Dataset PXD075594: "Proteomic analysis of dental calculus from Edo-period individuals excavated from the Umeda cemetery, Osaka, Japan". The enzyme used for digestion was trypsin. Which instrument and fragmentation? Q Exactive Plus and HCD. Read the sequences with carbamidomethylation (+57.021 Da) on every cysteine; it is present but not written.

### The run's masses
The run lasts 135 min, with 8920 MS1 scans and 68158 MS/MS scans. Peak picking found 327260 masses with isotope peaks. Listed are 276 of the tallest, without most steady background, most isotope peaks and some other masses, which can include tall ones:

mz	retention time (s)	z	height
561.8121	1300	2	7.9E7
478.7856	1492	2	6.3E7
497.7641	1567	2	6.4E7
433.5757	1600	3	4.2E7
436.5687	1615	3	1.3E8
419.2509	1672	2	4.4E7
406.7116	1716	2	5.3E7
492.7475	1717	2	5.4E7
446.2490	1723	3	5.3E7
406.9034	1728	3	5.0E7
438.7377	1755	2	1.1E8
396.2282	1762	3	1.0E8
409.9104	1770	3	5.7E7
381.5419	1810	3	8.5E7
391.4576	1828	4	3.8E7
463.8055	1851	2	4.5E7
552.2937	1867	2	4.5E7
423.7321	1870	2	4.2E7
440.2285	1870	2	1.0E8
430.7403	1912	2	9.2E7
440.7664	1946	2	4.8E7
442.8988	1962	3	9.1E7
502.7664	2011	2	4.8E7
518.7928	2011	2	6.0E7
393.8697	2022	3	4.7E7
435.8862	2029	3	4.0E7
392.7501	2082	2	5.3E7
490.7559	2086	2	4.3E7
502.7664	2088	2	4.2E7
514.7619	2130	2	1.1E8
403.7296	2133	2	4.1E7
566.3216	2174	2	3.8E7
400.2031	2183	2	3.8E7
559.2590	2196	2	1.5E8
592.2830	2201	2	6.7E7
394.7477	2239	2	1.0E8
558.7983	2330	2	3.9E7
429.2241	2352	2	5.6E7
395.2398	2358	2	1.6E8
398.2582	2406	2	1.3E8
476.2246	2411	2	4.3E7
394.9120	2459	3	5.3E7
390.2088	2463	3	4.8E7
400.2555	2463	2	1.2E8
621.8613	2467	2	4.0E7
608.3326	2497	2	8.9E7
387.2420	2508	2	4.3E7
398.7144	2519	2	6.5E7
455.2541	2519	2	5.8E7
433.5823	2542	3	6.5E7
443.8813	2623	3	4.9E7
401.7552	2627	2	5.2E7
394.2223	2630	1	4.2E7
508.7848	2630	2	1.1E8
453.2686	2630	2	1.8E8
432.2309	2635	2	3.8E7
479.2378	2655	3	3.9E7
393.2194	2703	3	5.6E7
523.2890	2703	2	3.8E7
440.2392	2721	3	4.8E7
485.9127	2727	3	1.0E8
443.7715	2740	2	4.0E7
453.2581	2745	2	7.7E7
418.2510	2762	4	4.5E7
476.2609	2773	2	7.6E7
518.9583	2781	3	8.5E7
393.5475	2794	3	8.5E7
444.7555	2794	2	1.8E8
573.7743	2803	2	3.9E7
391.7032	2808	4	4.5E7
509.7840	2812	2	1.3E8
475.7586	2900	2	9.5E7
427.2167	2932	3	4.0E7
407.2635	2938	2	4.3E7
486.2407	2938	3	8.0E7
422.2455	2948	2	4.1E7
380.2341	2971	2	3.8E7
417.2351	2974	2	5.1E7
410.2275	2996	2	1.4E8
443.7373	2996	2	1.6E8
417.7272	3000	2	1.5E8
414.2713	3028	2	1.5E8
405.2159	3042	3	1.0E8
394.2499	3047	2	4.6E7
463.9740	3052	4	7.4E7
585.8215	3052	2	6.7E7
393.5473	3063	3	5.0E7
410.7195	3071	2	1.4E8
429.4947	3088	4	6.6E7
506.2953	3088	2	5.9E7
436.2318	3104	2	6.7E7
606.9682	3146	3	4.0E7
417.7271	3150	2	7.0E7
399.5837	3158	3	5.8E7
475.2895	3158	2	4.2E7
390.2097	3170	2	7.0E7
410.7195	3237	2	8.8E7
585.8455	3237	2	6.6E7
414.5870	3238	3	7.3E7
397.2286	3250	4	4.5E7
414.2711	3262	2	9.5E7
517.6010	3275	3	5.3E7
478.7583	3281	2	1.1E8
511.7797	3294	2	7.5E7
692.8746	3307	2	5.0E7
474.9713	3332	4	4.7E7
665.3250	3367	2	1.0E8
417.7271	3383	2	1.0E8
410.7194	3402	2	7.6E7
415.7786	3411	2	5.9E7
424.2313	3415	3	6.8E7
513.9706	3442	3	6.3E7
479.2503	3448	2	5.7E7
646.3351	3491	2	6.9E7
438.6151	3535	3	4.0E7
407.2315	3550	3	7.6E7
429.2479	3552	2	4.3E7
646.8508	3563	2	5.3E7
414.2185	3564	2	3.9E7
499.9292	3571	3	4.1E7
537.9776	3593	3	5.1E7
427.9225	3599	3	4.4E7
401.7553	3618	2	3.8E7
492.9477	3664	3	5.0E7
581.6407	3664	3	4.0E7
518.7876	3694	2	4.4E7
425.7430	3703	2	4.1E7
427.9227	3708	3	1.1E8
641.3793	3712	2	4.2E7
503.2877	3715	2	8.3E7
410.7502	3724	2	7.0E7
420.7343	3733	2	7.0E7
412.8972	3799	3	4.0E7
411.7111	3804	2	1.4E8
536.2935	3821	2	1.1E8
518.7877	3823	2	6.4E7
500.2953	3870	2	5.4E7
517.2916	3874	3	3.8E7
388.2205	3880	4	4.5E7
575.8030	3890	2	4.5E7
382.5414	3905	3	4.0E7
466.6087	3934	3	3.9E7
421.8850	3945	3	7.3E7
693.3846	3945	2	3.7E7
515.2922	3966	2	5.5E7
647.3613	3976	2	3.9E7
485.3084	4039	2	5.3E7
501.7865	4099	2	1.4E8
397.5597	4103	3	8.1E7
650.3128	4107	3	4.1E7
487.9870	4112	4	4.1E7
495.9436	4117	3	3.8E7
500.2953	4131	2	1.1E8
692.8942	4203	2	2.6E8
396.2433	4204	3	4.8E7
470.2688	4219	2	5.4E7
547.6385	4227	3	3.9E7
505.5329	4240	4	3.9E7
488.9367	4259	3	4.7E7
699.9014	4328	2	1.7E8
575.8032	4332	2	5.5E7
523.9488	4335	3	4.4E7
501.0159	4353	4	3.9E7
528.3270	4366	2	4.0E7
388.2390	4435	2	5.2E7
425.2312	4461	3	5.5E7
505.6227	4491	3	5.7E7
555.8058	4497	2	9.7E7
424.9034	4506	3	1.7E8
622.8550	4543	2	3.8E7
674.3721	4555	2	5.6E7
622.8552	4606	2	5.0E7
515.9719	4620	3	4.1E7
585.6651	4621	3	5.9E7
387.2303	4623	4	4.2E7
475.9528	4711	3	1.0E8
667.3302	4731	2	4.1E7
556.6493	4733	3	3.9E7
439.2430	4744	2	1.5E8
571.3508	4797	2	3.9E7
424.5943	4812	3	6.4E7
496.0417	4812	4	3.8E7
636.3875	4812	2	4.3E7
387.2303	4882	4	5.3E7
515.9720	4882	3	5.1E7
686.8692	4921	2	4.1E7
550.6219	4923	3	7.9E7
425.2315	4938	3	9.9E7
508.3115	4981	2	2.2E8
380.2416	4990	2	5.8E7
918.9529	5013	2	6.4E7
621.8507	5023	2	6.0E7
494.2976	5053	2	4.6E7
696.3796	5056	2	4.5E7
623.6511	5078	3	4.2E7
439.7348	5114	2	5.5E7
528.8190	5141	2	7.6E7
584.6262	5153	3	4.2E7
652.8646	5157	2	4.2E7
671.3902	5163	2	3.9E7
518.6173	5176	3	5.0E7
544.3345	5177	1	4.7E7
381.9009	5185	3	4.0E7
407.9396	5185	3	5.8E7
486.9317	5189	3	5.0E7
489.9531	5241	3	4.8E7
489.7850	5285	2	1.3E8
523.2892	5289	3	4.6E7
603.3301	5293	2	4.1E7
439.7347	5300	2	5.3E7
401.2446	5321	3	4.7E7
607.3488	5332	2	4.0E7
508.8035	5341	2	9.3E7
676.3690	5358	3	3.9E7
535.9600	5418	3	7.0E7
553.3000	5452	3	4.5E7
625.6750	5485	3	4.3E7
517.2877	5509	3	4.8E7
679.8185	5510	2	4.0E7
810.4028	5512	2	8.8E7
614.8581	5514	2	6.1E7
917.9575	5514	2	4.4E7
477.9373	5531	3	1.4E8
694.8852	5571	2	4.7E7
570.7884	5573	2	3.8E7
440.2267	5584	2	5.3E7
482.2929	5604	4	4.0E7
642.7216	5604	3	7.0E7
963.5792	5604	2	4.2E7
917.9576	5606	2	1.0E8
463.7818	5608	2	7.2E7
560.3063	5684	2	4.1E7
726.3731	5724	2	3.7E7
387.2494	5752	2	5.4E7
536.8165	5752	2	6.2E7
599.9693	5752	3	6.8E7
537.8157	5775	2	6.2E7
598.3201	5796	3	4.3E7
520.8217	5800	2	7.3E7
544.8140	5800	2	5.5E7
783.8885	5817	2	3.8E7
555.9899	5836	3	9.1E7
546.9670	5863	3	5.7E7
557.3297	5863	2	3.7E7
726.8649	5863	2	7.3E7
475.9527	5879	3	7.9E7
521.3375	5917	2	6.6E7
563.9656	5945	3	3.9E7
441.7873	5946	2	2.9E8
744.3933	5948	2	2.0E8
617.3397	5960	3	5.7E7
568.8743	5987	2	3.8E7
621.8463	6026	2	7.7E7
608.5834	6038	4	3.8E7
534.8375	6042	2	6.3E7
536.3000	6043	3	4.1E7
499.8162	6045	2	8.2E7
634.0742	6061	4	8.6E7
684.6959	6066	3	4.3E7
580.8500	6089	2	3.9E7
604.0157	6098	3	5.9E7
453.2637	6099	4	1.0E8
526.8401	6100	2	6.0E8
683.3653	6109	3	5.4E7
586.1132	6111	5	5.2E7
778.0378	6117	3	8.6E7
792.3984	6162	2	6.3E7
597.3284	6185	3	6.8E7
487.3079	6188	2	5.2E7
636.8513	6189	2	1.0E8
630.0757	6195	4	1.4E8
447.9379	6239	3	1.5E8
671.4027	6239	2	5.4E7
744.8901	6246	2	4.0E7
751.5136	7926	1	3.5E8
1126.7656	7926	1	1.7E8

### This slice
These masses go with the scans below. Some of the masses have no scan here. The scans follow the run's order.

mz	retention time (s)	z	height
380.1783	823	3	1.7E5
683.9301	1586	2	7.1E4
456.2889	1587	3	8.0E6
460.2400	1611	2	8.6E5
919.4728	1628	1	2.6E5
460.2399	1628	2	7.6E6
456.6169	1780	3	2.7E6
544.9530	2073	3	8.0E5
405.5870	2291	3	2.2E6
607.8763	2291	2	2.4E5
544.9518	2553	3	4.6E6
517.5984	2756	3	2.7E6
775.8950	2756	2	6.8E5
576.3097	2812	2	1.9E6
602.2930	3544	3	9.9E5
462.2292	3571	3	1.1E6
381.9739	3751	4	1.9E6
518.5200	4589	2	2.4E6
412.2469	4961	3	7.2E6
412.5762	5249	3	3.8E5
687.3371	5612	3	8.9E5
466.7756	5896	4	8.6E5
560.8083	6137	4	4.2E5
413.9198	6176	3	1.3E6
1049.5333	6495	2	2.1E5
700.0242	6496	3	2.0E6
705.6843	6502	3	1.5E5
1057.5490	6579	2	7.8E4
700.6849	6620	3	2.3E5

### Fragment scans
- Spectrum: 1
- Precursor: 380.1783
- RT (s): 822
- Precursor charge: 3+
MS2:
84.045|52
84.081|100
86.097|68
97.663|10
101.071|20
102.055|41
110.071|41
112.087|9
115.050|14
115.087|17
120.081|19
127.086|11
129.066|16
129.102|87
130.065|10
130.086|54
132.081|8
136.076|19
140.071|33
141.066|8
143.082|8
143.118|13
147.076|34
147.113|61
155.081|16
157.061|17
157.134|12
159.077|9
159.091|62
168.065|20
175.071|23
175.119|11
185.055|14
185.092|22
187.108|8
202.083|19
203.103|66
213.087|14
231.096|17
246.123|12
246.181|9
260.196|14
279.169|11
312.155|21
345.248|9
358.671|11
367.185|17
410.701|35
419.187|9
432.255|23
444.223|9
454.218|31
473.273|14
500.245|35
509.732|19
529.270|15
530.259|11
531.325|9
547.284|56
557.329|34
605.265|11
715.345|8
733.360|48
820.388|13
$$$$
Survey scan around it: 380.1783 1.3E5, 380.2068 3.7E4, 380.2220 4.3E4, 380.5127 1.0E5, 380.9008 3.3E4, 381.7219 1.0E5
Suggested sequence: TESSWDREK with an M+1 precursor
Estimated confidence: near certain
Lower-ranked matches: nothing close
Ions assigned: 84.045 [E-H2O immonium], 84.081 [K-NH3 immonium], 102.055 [E immonium], 112.087 [R-NH3 immonium], 129.102 [y(1)-H2O], 130.086 [y(1)-NH3], 147.113 [y(1)], 159.091 [W immonium], 203.103 [a(2)], 213.087 [b(2)-H2O], 231.096 [b(2)], 358.671 [y(5)-NH3^2], 367.185 [y(5)^2], 410.701 [y(6)^2], 432.255 [y(3)], 454.218 [y(7)^2], 509.732 [y(8)-H2O^2], 529.270 [y(4)-H2O], 530.259 [y(4)-NH3], 547.284 [y(4)], 715.345 [y(5)-H2O], 733.360 [y(5)], 820.388 [y(6)]

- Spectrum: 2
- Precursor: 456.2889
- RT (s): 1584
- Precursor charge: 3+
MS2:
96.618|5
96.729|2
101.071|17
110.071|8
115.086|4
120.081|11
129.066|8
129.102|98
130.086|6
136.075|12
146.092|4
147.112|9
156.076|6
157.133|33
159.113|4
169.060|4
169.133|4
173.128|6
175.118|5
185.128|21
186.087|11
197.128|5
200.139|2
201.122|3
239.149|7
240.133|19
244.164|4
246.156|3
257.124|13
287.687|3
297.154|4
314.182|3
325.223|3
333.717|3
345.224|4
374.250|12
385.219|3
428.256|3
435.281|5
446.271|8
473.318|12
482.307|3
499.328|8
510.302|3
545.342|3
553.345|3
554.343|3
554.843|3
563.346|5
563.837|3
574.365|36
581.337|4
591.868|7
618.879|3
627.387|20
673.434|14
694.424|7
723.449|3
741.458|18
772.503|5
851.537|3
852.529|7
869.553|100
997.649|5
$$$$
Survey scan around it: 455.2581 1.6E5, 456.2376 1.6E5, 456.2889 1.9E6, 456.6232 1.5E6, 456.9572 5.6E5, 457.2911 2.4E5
Suggested sequence: IAGQKPVVTVARK
Estimated confidence: near certain
Lower-ranked matches: nothing close
Ions assigned: 101.071 [Q immonium], 129.066 [AG internal], 129.102 [y(1)-H2O], 130.086 [y(1)-NH3], 147.112 [y(1)], 157.133 [a(2)], 169.133 [PV-CO internal], 173.128 [VT-CO internal], 185.128 [b(2)], 186.087 [GQ internal], 197.128 [PV internal], 201.122 [VT internal], 257.124 [AGQ internal], 287.687 [y(5)^2], 314.182 [GQK internal], 325.223 [KPV internal], 374.250 [y(3)], 385.219 [AGQK internal], 435.281 [y(8)^2], 473.318 [y(4)], 499.328 [y(9)^2], 554.843 [y(10)-NH3^2], 574.365 [y(5)], 591.868 [y(11)^2], 618.879 [y(12)-NH3^2], 627.387 [y(12)^2], 673.434 [y(6)], 694.424 [b(7)], 772.503 [y(7)], 851.537 [y(8)-H2O], 852.529 [y(8)-NH3], 869.553 [y(8)], 997.649 [y(9)]

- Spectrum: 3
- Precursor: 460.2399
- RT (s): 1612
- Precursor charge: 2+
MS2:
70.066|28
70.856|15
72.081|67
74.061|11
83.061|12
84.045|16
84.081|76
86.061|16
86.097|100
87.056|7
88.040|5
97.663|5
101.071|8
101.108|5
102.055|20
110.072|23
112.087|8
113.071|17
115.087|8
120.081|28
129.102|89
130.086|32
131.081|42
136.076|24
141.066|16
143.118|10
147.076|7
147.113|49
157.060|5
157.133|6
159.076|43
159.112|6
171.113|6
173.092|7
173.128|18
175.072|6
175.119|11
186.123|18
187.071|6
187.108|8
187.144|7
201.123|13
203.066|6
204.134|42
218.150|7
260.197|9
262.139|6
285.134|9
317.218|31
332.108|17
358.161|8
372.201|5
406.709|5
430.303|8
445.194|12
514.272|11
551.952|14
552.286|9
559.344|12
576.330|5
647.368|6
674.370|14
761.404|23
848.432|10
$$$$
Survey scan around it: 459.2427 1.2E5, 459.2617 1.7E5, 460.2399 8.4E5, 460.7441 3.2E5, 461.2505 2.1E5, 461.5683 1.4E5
Suggested sequence: ASSDEIIGK
Estimated confidence: near certain
Lower-ranked matches: nothing close
Ions assigned: 84.045 [E-H2O immonium], 84.081 [K-NH3 immonium], 86.097 [L/I immonium], 88.040 [D immonium], 101.108 [K immonium], 102.055 [E immonium], 129.102 [y(1)-H2O], 130.086 [y(1)-NH3], 131.081 [a(2)], 141.066 [b(2)-H2O], 147.113 [y(1)], 159.076 [b(2)], 186.123 [y(2)-H2O], 187.108 [y(2)-NH3], 204.134 [y(2)], 317.218 [y(3)], 332.108 [SDE internal], 358.161 [DEI internal], 372.201 [y(7)-H2O^2], 430.303 [y(4)], 445.194 [SDEI internal], 559.344 [y(5)], 674.370 [y(6)], 761.404 [y(7)], 848.432 [y(8)]

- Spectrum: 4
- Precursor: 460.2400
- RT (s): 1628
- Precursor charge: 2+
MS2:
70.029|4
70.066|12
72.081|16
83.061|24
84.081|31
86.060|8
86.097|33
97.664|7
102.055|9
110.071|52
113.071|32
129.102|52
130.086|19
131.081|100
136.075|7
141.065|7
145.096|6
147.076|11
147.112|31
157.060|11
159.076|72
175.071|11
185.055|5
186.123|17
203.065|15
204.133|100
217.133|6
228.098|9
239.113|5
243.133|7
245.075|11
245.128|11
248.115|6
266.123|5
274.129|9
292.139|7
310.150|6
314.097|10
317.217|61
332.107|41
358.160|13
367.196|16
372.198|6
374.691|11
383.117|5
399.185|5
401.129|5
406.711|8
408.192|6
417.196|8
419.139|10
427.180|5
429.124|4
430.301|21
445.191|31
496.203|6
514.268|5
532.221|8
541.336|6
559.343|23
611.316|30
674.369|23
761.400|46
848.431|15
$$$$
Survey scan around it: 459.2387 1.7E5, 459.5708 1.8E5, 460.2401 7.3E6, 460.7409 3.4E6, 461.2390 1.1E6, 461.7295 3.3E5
Same precursor as scan 3 and at about the same time. Shared peaks include that scan's y(1), y(2), y(3), y(4), y(5), y(6), y(7) and y(8).
Suggested sequence: ASSDEIIGK
Estimated confidence: near certain
Lower-ranked matches: nothing close
Ions assigned: 84.081 [K-NH3 immonium], 86.097 [L/I immonium], 102.055 [E immonium], 129.102 [y(1)-H2O], 130.086 [y(1)-NH3], 131.081 [a(2)], 141.065 [b(2)-H2O], 147.076 [SS-CO internal], 147.112 [y(1)], 157.060 [SS-H2O internal], 159.076 [b(2)], 175.071 [SS internal], 185.055 [SD-H2O internal], 186.123 [y(2)-H2O], 203.065 [SD internal], 204.133 [y(2)], 228.098 [b(3)-H2O], 243.133 [EI internal], 245.075 [DE internal], 314.097 [SDE-H2O internal], 317.217 [y(3)], 332.107 [SDE internal], 358.160 [DEI internal], 372.198 [y(7)-H2O^2], 419.139 [SSDE internal], 430.301 [y(4)], 445.191 [SDEI internal], 541.336 [y(5)-H2O], 559.343 [y(5)], 674.369 [y(6)], 761.400 [y(7)], 848.431 [y(8)]

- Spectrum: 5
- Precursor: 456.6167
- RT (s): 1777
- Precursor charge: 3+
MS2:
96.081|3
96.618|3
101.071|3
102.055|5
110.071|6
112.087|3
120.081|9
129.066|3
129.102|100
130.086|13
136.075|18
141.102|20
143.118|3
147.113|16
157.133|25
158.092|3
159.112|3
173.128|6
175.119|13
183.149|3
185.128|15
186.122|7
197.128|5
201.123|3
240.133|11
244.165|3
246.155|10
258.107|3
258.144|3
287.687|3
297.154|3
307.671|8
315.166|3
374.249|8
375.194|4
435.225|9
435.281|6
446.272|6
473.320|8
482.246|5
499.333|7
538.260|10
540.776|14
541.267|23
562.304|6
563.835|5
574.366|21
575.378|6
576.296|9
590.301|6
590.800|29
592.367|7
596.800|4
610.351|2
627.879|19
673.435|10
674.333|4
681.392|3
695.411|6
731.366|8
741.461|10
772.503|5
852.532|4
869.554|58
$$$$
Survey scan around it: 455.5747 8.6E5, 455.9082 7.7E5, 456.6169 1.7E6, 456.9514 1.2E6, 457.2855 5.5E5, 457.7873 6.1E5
Compared with scan 2, this peptide measures about 0.98 Da heavier. Shared peaks include that scan's y(4), y(5), y(5)^2, y(6), y(7), y(8), y(8)^2 and y(9)^2. Shifted by that mass, divided by the ion's charge: scan 2's b(7) to 695.411, y(12)^2 to 627.879.
Suggested sequence: IAGQ[+0.9840]KPVVTVARK
Estimated confidence: near certain
Lower-ranked matches: nothing close
Ions assigned: 112.087 [R-NH3 immonium], 129.102 [y(1)-H2O], 130.086 [y(1)-NH3], 147.113 [y(1)], 157.133 [a(2)], 185.128 [b(2)], 258.107 [AGQ[+0.9840] internal], 287.687 [y(5)^2], 315.166 [GQ[+0.9840]K internal], 374.249 [y(3)], 435.281 [y(8)^2], 473.320 [y(4)], 499.333 [y(9)^2], 574.366 [y(5)], 627.879 [y(12)^2], 673.435 [y(6)], 695.411 [b(7)], 772.503 [y(7)], 852.532 [y(8)-NH3], 869.554 [y(8)]

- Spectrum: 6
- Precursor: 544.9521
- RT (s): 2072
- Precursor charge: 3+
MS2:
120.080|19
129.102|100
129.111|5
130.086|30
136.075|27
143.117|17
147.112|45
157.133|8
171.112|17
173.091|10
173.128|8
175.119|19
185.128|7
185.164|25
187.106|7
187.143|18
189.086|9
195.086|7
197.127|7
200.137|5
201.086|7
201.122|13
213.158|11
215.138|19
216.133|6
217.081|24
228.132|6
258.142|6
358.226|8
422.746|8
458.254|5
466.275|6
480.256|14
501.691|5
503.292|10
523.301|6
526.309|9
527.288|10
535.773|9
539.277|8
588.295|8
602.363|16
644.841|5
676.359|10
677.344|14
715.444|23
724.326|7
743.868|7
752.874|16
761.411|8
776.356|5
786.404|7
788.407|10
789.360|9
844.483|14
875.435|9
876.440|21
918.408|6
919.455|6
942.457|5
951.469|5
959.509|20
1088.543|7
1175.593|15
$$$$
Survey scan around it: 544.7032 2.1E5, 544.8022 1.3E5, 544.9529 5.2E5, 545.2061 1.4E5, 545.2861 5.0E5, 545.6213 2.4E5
Suggested sequence: KSEISEDELVRAEK
Estimated confidence: near certain
Lower-ranked matches: nothing close
Ions assigned: 129.102 [y(1)-H2O], 129.111 [R immonium], 130.086 [y(1)-NH3], 147.112 [y(1)], 173.091 [b(3)^2], 216.133 [b(2)], 258.142 [y(2)-H2O], 358.226 [y(6)^2], 422.746 [y(7)^2], 458.254 [b(4)], 480.256 [y(8)^2], 503.292 [y(4)], 535.773 [y(9)-H2O^2], 539.277 [prec-NH3^3], 588.295 [y(10)^2], 602.363 [y(5)], 644.841 [y(11)^2], 715.444 [y(6)], 743.868 [b(13)^2], 752.874 [y(13)^2], 789.360 [b(7)], 844.483 [y(7)], 918.408 [b(8)], 959.509 [y(8)], 1088.543 [y(9)], 1175.593 [y(10)]

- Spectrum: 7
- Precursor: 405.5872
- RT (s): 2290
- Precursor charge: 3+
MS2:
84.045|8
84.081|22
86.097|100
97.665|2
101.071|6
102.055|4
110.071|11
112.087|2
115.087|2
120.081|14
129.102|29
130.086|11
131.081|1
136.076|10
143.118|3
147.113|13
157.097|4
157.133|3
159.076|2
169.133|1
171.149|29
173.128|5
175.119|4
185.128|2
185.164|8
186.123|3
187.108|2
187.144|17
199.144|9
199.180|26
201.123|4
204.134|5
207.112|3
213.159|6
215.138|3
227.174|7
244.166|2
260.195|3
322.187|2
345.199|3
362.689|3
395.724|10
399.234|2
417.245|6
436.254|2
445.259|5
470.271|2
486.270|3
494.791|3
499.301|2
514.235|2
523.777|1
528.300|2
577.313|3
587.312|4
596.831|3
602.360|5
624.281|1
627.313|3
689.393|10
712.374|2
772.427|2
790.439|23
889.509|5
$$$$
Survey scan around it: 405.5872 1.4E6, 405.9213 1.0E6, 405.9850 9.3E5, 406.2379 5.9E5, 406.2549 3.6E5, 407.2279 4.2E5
Suggested sequence: IIVVTSGKGGVGK
Estimated confidence: near certain
Lower-ranked matches: nothing close
Ions assigned: 84.081 [K-NH3 immonium], 86.097 [L/I immonium], 129.102 [y(1)-H2O], 130.086 [y(1)-NH3], 147.113 [y(1)], 157.097 [GV internal], 171.149 [VV-CO internal], 173.128 [VT-CO internal], 185.164 [IV-CO internal], 186.123 [y(2)-H2O], 187.108 [y(2)-NH3], 199.144 [VV internal], 199.180 [a(2)], 201.123 [VT internal], 204.134 [y(2)], 213.159 [IV internal], 227.174 [b(2)], 345.199 [y(8)^2], 395.724 [y(9)^2], 417.245 [y(5)], 436.254 [y(10)-H2O^2], 445.259 [y(10)^2], 494.791 [y(11)^2], 602.360 [y(7)], 689.393 [y(8)], 772.427 [y(9)-H2O], 790.439 [y(9)], 889.509 [y(10)]

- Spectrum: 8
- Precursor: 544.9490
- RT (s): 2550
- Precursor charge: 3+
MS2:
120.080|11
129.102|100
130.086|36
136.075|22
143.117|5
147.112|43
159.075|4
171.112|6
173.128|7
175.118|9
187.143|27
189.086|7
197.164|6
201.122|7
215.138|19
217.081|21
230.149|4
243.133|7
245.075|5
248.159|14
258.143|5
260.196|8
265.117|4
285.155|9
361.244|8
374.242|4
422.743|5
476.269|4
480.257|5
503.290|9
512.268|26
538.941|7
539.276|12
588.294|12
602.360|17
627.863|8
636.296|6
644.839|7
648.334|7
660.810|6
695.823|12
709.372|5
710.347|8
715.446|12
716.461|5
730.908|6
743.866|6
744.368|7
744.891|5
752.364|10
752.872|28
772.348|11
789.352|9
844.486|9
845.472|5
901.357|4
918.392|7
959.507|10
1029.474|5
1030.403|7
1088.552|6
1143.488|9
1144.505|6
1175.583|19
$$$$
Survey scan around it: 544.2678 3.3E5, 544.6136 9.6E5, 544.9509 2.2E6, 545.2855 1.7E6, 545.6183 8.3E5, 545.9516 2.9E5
Same precursor as scan 6, but 8 min later. Recurring here: that scan's y(7)^2, y(8), y(8)^2, y(9), y(10), y(10)^2, y(11)^2 and y(13)^2.
Suggested sequence: KSEISEDELVRAEK
Estimated confidence: very likely
Lower-ranked matches: nothing close
Ions assigned: 129.102 [y(1)-H2O], 130.086 [y(1)-NH3], 147.112 [y(1)], 258.143 [y(2)-H2O], 422.743 [y(7)^2], 480.257 [y(8)^2], 503.290 [y(4)], 538.941 [prec-H2O^3], 539.276 [prec-NH3^3], 588.294 [y(10)^2], 602.360 [y(5)], 644.839 [y(11)^2], 715.446 [y(6)], 743.866 [b(13)^2], 744.368 [y(13)-NH3^2], 752.872 [y(13)^2], 789.352 [b(7)], 844.486 [y(7)], 901.357 [b(8)-NH3], 918.392 [b(8)], 959.507 [y(8)], 1088.552 [y(9)], 1175.583 [y(10)]

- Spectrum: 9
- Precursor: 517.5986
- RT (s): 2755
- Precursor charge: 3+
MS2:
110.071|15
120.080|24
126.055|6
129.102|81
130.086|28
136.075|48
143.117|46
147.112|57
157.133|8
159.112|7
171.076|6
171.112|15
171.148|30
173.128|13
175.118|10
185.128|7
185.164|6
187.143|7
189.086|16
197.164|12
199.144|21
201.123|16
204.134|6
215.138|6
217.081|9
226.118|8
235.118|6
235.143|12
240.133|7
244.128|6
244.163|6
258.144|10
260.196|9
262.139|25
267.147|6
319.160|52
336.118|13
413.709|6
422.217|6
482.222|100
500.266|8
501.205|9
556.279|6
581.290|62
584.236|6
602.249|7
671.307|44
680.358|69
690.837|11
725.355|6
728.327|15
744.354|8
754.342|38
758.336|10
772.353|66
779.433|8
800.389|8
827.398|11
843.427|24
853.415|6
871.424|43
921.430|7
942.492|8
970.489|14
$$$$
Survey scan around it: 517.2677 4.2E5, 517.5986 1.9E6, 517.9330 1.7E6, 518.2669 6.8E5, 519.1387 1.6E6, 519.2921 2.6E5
Suggested sequence: GINRDDTVVVYGDK
Estimated confidence: near certain
Lower-ranked matches: nothing close
Ions assigned: 129.102 [y(1)-H2O], 130.086 [y(1)-NH3], 136.075 [Y immonium], 143.117 [a(2)], 147.112 [y(1)], 171.112 [b(2)], 171.148 [VV-CO internal], 173.128 [TV-CO internal], 189.086 [DT-CO internal], 199.144 [VV internal], 201.123 [TV internal], 217.081 [DT internal], 244.128 [y(2)-H2O], 262.139 [y(2)], 267.147 [b(3)-H2O], 319.160 [y(3)], 336.118 [YGD internal], 482.222 [y(4)], 501.205 [NRDD internal], 556.279 [b(5)], 581.290 [y(5)], 671.307 [b(6)], 680.358 [y(6)], 690.837 [y(12)^2], 744.354 [a(7)], 754.342 [b(7)-H2O], 772.353 [b(7)], 779.433 [y(7)], 843.427 [a(8)], 853.415 [b(8)-H2O], 871.424 [b(8)], 942.492 [a(9)], 970.489 [b(9)]

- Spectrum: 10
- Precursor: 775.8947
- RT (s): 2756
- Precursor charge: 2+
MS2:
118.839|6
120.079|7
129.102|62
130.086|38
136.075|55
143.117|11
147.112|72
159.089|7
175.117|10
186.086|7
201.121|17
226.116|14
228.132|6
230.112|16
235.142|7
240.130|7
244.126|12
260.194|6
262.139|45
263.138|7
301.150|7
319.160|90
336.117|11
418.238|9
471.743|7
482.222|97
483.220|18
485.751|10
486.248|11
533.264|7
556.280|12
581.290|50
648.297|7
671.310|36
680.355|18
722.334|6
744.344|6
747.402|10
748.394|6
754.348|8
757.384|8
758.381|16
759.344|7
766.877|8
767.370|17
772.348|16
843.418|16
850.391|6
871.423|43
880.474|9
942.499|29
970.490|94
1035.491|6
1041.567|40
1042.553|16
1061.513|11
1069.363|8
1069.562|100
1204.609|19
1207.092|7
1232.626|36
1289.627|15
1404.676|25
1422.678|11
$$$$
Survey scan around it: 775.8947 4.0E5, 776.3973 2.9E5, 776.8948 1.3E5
The same neutral mass as scan 9, in a different charge state and at about the same time. Shared peaks include that scan's b(8), b(9), y(1), y(2), y(3), y(4), y(5) and y(6).
Suggested sequence: GINRDDTVVVYGDK
Estimated confidence: near certain
Lower-ranked matches: nothing close
Ions assigned: 129.102 [y(1)-H2O], 130.086 [y(1)-NH3], 136.075 [Y immonium], 143.117 [a(2)], 147.112 [y(1)], 201.121 [TV internal], 228.132 [IN internal], 235.142 [VY-CO internal], 244.126 [y(2)-H2O], 262.139 [y(2)], 263.138 [VY internal], 301.150 [y(3)-H2O], 319.160 [y(3)], 336.117 [YGD internal], 482.222 [y(4)], 485.751 [b(9)^2], 486.248 [b(9)^2 M+1], 556.280 [b(5)], 581.290 [y(5)], 671.310 [b(6)], 680.355 [y(6)], 754.348 [b(7)-H2O], 766.877 [prec-H2O^2], 767.370 [prec-NH3^2], 772.348 [b(7)], 871.423 [b(8)], 880.474 [y(8)], 942.499 [a(9)], 970.490 [b(9)], 1041.567 [a(10)], 1069.562 [b(10)], 1232.626 [b(11)], 1289.627 [b(12)], 1404.676 [b(13)]

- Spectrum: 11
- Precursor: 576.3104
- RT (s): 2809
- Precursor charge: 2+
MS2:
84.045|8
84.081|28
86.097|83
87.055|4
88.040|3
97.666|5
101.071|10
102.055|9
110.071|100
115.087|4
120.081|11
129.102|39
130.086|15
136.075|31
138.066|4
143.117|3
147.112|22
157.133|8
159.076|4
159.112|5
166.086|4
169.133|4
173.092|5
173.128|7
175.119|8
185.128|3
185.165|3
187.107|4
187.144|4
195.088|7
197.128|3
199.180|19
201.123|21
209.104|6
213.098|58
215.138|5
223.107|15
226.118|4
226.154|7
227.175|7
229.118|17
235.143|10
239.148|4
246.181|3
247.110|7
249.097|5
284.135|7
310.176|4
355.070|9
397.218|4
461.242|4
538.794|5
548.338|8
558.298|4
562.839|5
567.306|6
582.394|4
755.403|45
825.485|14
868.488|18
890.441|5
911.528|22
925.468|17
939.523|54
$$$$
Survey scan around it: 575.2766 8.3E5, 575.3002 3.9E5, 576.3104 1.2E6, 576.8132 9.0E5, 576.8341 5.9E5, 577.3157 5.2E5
Suggested sequence: VRAEALDLAHG
Estimated confidence: toss-up
Lower-ranked matches: nothing close
Ions assigned: 84.045 [E-H2O immonium], 86.097 [L/I immonium], 88.040 [D immonium], 102.055 [E immonium], 110.071 [H immonium], 157.133 [AL-CO internal], 185.128 [AL internal], 195.088 [y(2)-H2O], 201.123 [LD-CO internal], 209.104 [AH internal], 213.098 [y(2)], 229.118 [LD internal], 239.148 [b(2)-NH3], 284.135 [y(3)], 397.218 [y(4)], 538.794 [b(10)^2], 567.306 [prec-H2O^2], 755.403 [b(7)], 868.488 [b(8)], 911.528 [a(9)], 939.523 [b(9)]

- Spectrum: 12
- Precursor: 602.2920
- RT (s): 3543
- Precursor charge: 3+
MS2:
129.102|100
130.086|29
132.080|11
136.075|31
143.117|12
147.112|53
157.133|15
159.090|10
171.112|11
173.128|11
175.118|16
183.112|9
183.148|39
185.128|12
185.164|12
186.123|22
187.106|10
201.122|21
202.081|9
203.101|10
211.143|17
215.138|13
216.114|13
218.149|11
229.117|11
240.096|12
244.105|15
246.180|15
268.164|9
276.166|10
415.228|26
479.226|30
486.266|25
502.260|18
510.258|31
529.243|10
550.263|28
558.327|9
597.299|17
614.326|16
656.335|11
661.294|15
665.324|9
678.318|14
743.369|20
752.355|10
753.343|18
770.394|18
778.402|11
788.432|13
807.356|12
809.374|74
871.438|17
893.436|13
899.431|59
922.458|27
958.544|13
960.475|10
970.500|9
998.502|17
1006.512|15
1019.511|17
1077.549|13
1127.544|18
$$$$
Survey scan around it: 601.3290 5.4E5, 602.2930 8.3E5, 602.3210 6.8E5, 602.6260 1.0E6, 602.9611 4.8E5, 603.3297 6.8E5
Suggested sequence: GWERIQEVEQAGGM[+15.9949]AK
Estimated confidence: near certain
Lower-ranked matches: nothing close
Ions assigned: 129.102 [y(1)-H2O], 130.086 [y(1)-NH3], 147.112 [y(1)], 159.090 [W immonium], 201.122 [y(2)-NH3], 216.114 [a(2)], 218.149 [y(2)], 244.105 [b(2)], 415.228 [y(5)-CH4SO], 479.226 [y(5)], 486.266 [y(6)-CH4SO], 529.243 [b(4)], 550.263 [y(6)], 614.326 [y(7)-CH4SO], 661.294 [y(7)-NH3], 678.318 [y(7)], 743.369 [y(8)-CH4SO], 770.394 [b(6)], 807.356 [y(8)], 871.438 [a(7)], 899.431 [b(7)], 970.500 [a(8)], 998.502 [b(8)], 1127.544 [b(9)]

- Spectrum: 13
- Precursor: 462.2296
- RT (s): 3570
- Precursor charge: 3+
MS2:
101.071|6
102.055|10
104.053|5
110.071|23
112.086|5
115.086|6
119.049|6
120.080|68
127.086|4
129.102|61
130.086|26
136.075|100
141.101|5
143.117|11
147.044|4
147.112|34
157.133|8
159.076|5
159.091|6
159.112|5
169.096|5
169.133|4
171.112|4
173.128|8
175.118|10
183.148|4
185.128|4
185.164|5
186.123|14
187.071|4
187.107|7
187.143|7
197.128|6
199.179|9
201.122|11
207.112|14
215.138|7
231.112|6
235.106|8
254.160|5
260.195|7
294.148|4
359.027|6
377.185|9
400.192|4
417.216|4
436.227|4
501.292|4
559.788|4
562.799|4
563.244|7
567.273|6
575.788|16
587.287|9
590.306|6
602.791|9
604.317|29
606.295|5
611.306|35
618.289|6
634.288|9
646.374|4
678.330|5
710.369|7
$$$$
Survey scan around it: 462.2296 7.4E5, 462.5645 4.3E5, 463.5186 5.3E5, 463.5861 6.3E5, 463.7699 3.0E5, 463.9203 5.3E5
Suggested sequence: not identified

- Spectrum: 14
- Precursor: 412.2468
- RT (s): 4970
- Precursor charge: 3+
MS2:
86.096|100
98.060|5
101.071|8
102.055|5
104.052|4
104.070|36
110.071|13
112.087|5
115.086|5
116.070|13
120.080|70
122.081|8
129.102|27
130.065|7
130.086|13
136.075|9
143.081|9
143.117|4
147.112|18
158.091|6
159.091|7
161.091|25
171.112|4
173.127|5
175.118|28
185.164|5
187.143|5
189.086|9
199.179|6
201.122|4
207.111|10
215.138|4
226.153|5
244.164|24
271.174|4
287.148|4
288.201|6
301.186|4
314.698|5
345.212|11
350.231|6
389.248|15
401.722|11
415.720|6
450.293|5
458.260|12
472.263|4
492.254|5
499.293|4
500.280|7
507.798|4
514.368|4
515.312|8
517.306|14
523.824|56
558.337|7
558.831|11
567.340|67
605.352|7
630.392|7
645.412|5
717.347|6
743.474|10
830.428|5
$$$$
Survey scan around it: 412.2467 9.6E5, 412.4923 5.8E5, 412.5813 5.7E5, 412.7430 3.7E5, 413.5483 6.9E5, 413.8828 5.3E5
Suggested sequence: TSFRLLQTLR
Estimated confidence: near certain
Lower-ranked matches: nothing close
Ions assigned: 86.096 [L/I immonium], 101.071 [Q immonium], 112.087 [R-NH3 immonium], 120.080 [F immonium], 158.091 [y(1)-NH3], 161.091 [a(2)], 175.118 [y(1)], 187.143 [TL-CO internal], 189.086 [b(2)], 215.138 [TL internal], 271.174 [y(2)-NH3], 288.201 [y(2)], 389.248 [y(3)], 450.293 [y(7)^2], 492.254 [b(4)], 499.293 [y(4)-H2O], 500.280 [y(4)-NH3], 515.312 [y(8)-NH3^2], 517.306 [y(4)], 523.824 [y(8)^2], 558.337 [y(9)-H2O^2], 558.831 [y(9)-NH3^2], 567.340 [y(9)^2], 630.392 [y(5)], 743.474 [y(6)]

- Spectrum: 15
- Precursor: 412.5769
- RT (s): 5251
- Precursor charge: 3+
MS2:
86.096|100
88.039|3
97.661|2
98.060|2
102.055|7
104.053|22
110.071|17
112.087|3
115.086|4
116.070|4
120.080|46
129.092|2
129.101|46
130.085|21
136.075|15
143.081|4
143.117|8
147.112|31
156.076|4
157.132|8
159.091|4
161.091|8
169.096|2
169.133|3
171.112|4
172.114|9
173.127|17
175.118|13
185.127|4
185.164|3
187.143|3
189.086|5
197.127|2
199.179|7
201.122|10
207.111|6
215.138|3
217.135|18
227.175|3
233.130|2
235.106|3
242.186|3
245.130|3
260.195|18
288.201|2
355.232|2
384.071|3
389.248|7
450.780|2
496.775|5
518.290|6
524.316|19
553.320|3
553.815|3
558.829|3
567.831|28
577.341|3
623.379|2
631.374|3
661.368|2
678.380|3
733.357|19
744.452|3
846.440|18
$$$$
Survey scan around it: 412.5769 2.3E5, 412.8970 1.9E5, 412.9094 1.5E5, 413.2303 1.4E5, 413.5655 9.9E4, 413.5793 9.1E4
Compared with scan 14, the neutral mass is about 0.99 Da heavier. Recurring here: that scan's b(2), y(1), y(2) and y(3). Moved by the same mass, divided by the ion's charge: that scan's y(4) to 518.290, y(5) to 631.374, y(6) to 744.452, y(7)^2 to 450.780, y(8)^2 to 524.316.
Suggested sequence: TSFRLLQ[+0.9840]TLR
Estimated confidence: near certain
Lower-ranked matches: nothing close
Ions assigned: 86.096 [L/I immonium], 112.087 [R-NH3 immonium], 120.080 [F immonium], 161.091 [a(2)], 175.118 [y(1)], 189.086 [b(2)], 288.201 [y(2)], 389.248 [y(3)], 450.780 [y(7)^2], 518.290 [y(4)], 524.316 [y(8)^2], 558.829 [y(9)-H2O^2], 567.831 [y(9)^2], 631.374 [y(5)], 744.452 [y(6)]

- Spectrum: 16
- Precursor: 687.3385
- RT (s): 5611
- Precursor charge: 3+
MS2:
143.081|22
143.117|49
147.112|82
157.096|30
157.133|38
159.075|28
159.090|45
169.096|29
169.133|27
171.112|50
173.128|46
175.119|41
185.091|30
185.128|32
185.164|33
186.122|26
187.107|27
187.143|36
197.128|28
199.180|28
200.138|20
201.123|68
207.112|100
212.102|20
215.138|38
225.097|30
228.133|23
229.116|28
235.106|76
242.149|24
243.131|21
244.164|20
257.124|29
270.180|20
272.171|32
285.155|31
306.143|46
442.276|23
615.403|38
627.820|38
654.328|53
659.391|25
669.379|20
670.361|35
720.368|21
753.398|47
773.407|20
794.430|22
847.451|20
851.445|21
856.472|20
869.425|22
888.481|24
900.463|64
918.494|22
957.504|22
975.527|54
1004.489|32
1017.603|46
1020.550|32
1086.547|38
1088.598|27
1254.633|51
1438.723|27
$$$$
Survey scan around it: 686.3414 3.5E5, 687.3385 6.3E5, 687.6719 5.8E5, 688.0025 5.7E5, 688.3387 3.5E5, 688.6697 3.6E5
Suggested sequence: SFAASASPSPAWFVSSAHPR
Estimated confidence: near certain
Lower-ranked matches: nothing close
Ions assigned: 159.090 [W immonium], 175.119 [y(1)], 207.112 [a(2)], 235.106 [b(2)], 272.171 [y(2)], 306.143 [b(3)], 627.820 [y(11)^2], 654.328 [y(6)], 753.398 [y(7)], 869.425 [y(17)-NH3^2], 900.463 [y(8)], 1086.547 [y(9)], 1254.633 [y(11)], 1438.723 [y(13)]

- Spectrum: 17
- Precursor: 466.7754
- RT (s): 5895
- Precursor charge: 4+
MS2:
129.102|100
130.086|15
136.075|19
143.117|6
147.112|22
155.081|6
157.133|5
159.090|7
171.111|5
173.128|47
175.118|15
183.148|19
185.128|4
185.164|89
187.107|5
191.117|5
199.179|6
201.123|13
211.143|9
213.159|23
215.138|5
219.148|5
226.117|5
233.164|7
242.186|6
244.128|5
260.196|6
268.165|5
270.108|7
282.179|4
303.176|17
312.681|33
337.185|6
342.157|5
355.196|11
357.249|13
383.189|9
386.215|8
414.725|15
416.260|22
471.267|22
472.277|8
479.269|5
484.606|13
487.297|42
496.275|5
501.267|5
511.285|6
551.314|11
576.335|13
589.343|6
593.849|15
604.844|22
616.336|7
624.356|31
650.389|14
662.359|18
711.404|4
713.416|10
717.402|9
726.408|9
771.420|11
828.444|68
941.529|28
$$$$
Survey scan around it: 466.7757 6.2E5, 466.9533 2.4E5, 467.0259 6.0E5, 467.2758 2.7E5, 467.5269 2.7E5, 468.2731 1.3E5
Suggested sequence: LVSLKDGPILGFHAIGAR
Estimated confidence: near certain
Lower-ranked matches: nothing close
Ions assigned: 143.117 [LG-CO internal], 155.081 [GP internal], 157.133 [AI-CO internal], 171.111 [LG internal], 173.128 [SL-CO internal], 175.118 [y(1)], 183.148 [PI-CO internal], 185.128 [AI internal], 185.164 [a(2)], 187.107 [VS internal], 201.123 [SL internal], 211.143 [PI internal], 213.159 [b(2)], 242.186 [LK internal], 244.128 [KD internal], 268.165 [GPI internal], 270.108 [DGP internal], 282.179 [b(3)-H2O], 303.176 [y(3)], 312.681 [y(6)^2], 342.157 [GFH internal], 383.189 [DGPI internal], 386.215 [y(7)^2], 414.725 [y(8)^2], 416.260 [y(4)], 471.267 [y(9)^2], 484.606 [y(14)^3], 487.297 [y(5)], 551.314 [y(16)^3], 576.335 [y(11)^2], 604.844 [y(12)^2], 624.356 [y(6)], 662.359 [y(13)^2], 713.416 [b(7)], 717.402 [y(14)-H2O^2], 726.408 [y(14)^2], 771.420 [y(7)], 828.444 [y(8)], 941.529 [y(9)]

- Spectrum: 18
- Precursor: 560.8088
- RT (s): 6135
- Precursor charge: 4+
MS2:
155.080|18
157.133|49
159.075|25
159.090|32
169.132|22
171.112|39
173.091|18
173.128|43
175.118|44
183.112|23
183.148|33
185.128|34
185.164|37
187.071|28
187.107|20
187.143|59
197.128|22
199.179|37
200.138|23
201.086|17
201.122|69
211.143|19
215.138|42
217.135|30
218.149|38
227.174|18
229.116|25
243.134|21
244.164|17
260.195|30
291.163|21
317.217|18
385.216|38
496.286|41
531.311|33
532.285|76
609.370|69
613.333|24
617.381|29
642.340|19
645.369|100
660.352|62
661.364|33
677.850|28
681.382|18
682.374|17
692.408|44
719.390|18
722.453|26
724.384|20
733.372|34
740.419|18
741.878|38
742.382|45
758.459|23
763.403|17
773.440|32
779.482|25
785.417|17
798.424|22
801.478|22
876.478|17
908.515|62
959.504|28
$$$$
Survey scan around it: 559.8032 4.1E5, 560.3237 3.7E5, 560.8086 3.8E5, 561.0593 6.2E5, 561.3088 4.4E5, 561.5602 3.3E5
Suggested sequence: RLDFLIQELHREANTLGSK
Estimated confidence: very likely
Lower-ranked matches: nothing close
Ions assigned: 291.163 [y(3)], 385.216 [b(3)], 532.285 [b(4)], 613.333 [y(11)^2], 645.369 [b(5)], 677.850 [y(12)^2], 733.372 [y(13)-NH3^2], 741.878 [y(13)^2], 742.382 [y(13)^2 M+1], 758.459 [b(6)], 798.424 [y(14)^2]

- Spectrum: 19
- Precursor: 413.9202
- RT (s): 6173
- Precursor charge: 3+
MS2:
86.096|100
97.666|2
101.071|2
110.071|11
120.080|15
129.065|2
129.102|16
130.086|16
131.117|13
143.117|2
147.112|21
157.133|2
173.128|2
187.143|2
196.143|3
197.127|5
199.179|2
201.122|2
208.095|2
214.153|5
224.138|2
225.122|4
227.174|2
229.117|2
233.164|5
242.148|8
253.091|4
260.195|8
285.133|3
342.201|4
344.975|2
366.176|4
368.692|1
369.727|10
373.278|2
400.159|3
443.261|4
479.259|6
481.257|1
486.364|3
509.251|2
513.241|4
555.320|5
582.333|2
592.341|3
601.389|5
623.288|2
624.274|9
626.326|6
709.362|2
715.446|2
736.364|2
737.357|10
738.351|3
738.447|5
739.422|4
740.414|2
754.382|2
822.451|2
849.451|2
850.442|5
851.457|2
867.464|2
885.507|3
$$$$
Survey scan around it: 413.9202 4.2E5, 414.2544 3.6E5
Suggested sequence: LQLFHDLLIK
Estimated confidence: very likely
Lower-ranked matches: nothing close
Ions assigned: 86.096 [L/I immonium], 101.071 [Q immonium], 110.071 [H immonium], 120.080 [F immonium], 129.102 [y(1)-H2O], 130.086 [y(1)-NH3], 147.112 [y(1)], 187.143 [y(3)^2], 199.179 [LL-CO internal], 201.122 [DL-CO internal], 214.153 [a(2)], 224.138 [b(2)-H2O], 225.122 [b(2)-NH3], 227.174 [LL internal], 229.117 [DL internal], 242.148 [b(2)], 253.091 [HD internal], 260.195 [y(2)], 285.133 [FH internal], 342.201 [DLL internal], 366.176 [HDL internal], 368.692 [b(6)-H2O^2], 369.727 [y(6)^2], 373.278 [y(3)], 400.159 [FHD internal], 443.261 [y(7)^2], 479.259 [HDLL internal], 486.364 [y(4)], 513.241 [LFHD internal], 555.320 [y(9)-NH3^2], 601.389 [y(5)], 737.357 [b(6)-NH3], 738.447 [y(6)], 754.382 [b(6)], 849.451 [b(7)-H2O], 850.442 [b(7)-NH3], 867.464 [b(7)], 885.507 [y(7)]

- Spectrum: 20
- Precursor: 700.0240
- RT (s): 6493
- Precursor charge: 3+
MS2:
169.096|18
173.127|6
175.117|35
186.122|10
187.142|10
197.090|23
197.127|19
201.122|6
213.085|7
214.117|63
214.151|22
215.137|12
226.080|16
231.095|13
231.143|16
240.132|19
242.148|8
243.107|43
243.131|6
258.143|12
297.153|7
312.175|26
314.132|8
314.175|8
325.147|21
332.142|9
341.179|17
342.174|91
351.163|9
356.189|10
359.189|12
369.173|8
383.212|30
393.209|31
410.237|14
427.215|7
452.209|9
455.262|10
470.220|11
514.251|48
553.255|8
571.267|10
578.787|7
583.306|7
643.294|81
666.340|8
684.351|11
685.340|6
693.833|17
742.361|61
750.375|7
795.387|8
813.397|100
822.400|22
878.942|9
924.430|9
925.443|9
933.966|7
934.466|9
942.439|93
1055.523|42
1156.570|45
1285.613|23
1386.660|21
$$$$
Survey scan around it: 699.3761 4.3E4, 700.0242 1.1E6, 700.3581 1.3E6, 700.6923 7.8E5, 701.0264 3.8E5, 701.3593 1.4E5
Suggested sequence: VNQIGSLTETLEAVEMAHR
Estimated confidence: near certain
Lower-ranked matches: nothing close
Ions assigned: 173.127 [SL-CO internal], 175.117 [y(1)], 186.122 [a(2)], 187.142 [LT-CO internal], 197.090 [b(2)-NH3], 197.127 [LT-H2O internal], 201.122 [SL internal], 213.085 [TE-H2O internal], 214.117 [b(2)], 214.151 [QI-CO internal], 215.137 [LT internal], 231.095 [TE internal], 240.132 [IGS-H2O internal], 242.148 [QI internal], 243.107 [NQ internal], 243.131 [LE internal], 258.143 [IGS internal], 312.175 [y(2)], 314.132 [TET-H2O internal], 325.147 [b(3)-NH3], 332.142 [TET internal], 342.174 [b(3)], 356.189 [NQI internal], 359.189 [GSLT internal], 383.212 [y(3)], 455.262 [b(4)], 514.251 [y(4)], 578.787 [y(10)^2], 643.294 [y(5)], 693.833 [y(12)^2], 742.361 [y(6)], 750.375 [y(13)^2], 795.387 [y(7)-H2O], 813.397 [y(7)], 822.400 [y(15)^2], 878.942 [y(16)^2], 924.430 [y(8)-H2O], 933.966 [y(17)-H2O^2], 934.466 [y(17)-NH3^2], 942.439 [y(8)], 1055.523 [y(9)], 1156.570 [y(10)], 1285.613 [y(11)], 1386.660 [y(12)]

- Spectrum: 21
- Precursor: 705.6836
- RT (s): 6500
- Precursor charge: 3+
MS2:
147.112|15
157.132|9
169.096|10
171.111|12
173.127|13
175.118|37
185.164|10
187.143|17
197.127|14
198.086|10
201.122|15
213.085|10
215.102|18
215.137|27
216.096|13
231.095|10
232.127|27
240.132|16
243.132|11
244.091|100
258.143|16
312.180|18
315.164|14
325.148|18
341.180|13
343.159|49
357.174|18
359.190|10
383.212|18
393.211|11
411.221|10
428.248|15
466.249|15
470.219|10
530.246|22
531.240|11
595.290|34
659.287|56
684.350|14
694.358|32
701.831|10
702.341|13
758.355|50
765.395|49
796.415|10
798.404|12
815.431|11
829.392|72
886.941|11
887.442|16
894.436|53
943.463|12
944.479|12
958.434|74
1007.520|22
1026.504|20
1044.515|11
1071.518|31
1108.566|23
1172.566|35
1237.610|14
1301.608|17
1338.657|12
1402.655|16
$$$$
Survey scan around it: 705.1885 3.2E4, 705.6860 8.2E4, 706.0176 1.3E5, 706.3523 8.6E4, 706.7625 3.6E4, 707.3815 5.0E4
Suggested sequence: VN[+0.9840]QIGSLTETLEAVEM[+15.9949]AHR
Estimated confidence: near certain
Lower-ranked matches: nothing close
Ions assigned: 171.111 [IG internal], 173.127 [SL-CO internal], 175.118 [y(1)], 187.143 [LT-CO internal], 197.127 [LT-H2O internal], 201.122 [SL internal], 213.085 [TE-H2O internal], 215.102 [b(2)], 215.137 [LT internal], 216.096 [N[+0.9840]Q-CO internal], 231.095 [TE internal], 240.132 [IGS-H2O internal], 243.132 [LE internal], 244.091 [N[+0.9840]Q internal], 258.143 [IGS internal], 315.164 [a(3)], 325.148 [b(3)-H2O], 343.159 [b(3)], 357.174 [N[+0.9840]QI internal], 359.190 [GSLT internal], 383.212 [y(3)], 466.249 [y(4)-CH4SO], 530.246 [y(4)], 595.290 [y(5)-CH4SO], 659.287 [y(5)], 684.350 [prec-CH4SO^3], 694.358 [y(6)-CH4SO], 701.831 [y(12)^2], 758.355 [y(6)], 765.395 [y(7)-CH4SO], 796.415 [b(8)-H2O], 829.392 [y(7)], 886.941 [y(16)^2], 887.442 [y(16)^2 M+1], 894.436 [y(8)-CH4SO], 943.463 [b(9)], 958.434 [y(8)], 1007.520 [y(9)-CH4SO], 1026.504 [b(10)-H2O], 1044.515 [b(10)], 1071.518 [y(9)], 1108.566 [y(10)-CH4SO], 1172.566 [y(10)], 1237.610 [y(11)-CH4SO], 1301.608 [y(11)], 1338.657 [y(12)-CH4SO], 1402.655 [y(12)]

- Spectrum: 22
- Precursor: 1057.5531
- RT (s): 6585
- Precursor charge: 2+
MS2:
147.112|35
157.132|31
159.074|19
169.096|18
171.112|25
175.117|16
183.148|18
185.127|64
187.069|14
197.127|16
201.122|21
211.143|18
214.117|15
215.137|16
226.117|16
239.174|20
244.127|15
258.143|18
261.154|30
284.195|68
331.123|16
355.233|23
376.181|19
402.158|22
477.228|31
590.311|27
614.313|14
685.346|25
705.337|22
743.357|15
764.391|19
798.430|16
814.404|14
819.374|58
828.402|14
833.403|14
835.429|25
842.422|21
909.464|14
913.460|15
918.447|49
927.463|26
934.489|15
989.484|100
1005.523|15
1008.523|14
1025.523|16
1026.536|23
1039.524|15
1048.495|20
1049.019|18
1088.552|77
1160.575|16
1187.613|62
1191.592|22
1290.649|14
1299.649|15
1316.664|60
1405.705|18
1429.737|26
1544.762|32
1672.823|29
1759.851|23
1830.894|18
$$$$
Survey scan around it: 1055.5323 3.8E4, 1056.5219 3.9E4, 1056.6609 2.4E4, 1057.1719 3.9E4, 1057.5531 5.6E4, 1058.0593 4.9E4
Suggested sequence: ALVASGADLEVVAVNDLTDNK
Estimated confidence: near certain
Lower-ranked matches: nothing close
Ions assigned: 147.112 [y(1)], 157.132 [a(2)], 159.074 [AS internal], 171.112 [VA internal], 185.127 [b(2)], 187.069 [AD internal], 197.127 [LT-H2O internal], 214.117 [VN internal], 215.137 [LT internal], 244.127 [y(2)-NH3], 258.143 [VAS internal], 261.154 [y(2)], 284.195 [b(3)], 331.123 [TDN internal], 355.233 [b(4)], 376.181 [y(3)], 477.228 [y(4)], 590.311 [y(5)], 685.346 [b(8)], 705.337 [y(6)], 798.430 [b(9)], 819.374 [y(7)], 828.402 [y(16)-NH3^2], 909.464 [b(10)-H2O], 918.447 [y(8)], 927.463 [b(10)], 989.484 [y(9)], 1008.523 [b(11)-H2O], 1026.536 [b(11)], 1088.552 [y(10)], 1187.613 [y(11)], 1316.664 [y(12)], 1429.737 [y(13)], 1544.762 [y(14)], 1672.823 [y(16)], 1759.851 [y(17)], 1830.894 [y(18)]

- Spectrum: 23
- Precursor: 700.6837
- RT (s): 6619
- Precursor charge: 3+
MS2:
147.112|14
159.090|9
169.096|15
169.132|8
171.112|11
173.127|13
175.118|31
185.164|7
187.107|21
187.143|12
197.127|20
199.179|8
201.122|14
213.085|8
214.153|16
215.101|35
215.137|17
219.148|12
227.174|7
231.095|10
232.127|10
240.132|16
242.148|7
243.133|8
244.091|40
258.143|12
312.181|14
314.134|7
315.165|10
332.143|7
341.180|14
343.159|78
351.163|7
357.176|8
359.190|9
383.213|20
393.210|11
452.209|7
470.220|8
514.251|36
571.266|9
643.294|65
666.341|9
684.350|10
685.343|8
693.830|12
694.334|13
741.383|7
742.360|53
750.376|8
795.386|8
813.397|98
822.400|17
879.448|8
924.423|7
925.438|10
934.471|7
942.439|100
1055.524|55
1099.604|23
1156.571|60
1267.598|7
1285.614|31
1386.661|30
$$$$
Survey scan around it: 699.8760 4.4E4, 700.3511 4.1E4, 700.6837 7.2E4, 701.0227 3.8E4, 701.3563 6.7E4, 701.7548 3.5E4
Suggested sequence: VN[+0.9840]QIGSLTETLEAVEMAHR with an M+1 precursor
Estimated confidence: very likely
Lower-ranked matches: nothing close
Ions assigned: 171.112 [IG internal], 173.127 [SL-CO internal], 175.118 [y(1)], 187.107 [a(2)], 187.143 [LT-CO internal], 197.127 [LT-H2O internal], 201.122 [SL internal], 213.085 [TE-H2O internal], 214.153 [QI-CO internal], 215.101 [b(2)], 215.137 [LT internal], 231.095 [TE internal], 240.132 [IGS-H2O internal], 242.148 [QI internal], 243.133 [LE internal], 244.091 [N[+0.9840]Q internal], 258.143 [IGS internal], 314.134 [TET-H2O internal], 315.165 [a(3)], 332.143 [TET internal], 343.159 [b(3)], 357.176 [N[+0.9840]QI internal], 359.190 [GSLT internal], 383.213 [y(3)], 514.251 [y(4)], 643.294 [y(5)], 693.830 [y(12)^2], 694.334 [y(12)^2 M+1], 742.360 [y(6)], 750.376 [y(13)^2], 795.386 [y(7)-H2O], 813.397 [y(7)], 822.400 [y(15)^2], 924.423 [y(8)-H2O], 942.439 [y(8)], 1055.524 [y(9)], 1156.571 [y(10)], 1267.598 [y(11)-H2O], 1285.614 [y(11)], 1386.661 [y(12)]

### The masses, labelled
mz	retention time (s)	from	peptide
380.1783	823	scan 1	TESSWDREK with an M+1 precursor
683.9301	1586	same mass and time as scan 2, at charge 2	IAGQKPVVTVARK
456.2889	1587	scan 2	IAGQKPVVTVARK
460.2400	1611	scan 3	ASSDEIIGK
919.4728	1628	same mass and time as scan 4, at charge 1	ASSDEIIGK
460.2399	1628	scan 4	ASSDEIIGK
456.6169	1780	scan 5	IAGQ[+0.9840]KPVVTVARK
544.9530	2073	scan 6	KSEISEDELVRAEK
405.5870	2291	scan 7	IIVVTSGKGGVGK
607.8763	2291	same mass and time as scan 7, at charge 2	IIVVTSGKGGVGK
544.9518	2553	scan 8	KSEISEDELVRAEK
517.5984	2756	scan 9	GINRDDTVVVYGDK
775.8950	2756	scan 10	GINRDDTVVVYGDK
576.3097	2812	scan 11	VRAEALDLAHG (uncertain)
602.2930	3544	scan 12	GWERIQEVEQAGGM[+15.9949]AK
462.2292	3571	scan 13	unknown
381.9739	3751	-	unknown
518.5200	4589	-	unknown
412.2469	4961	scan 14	TSFRLLQTLR
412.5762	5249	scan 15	TSFRLLQ[+0.9840]TLR
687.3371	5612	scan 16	SFAASASPSPAWFVSSAHPR
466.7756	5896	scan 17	LVSLKDGPILGFHAIGAR
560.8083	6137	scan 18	RLDFLIQELHREANTLGSK
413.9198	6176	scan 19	LQLFHDLLIK
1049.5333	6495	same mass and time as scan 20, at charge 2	VNQIGSLTETLEAVEMAHR
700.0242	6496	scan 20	VNQIGSLTETLEAVEMAHR
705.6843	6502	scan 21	VN[+0.9840]QIGSLTETLEAVEM[+15.9949]AHR
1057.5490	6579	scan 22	ALVASGADLEVVAVNDLTDNK
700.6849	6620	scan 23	VN[+0.9840]QIGSLTETLEAVEMAHR with an M+1 precursor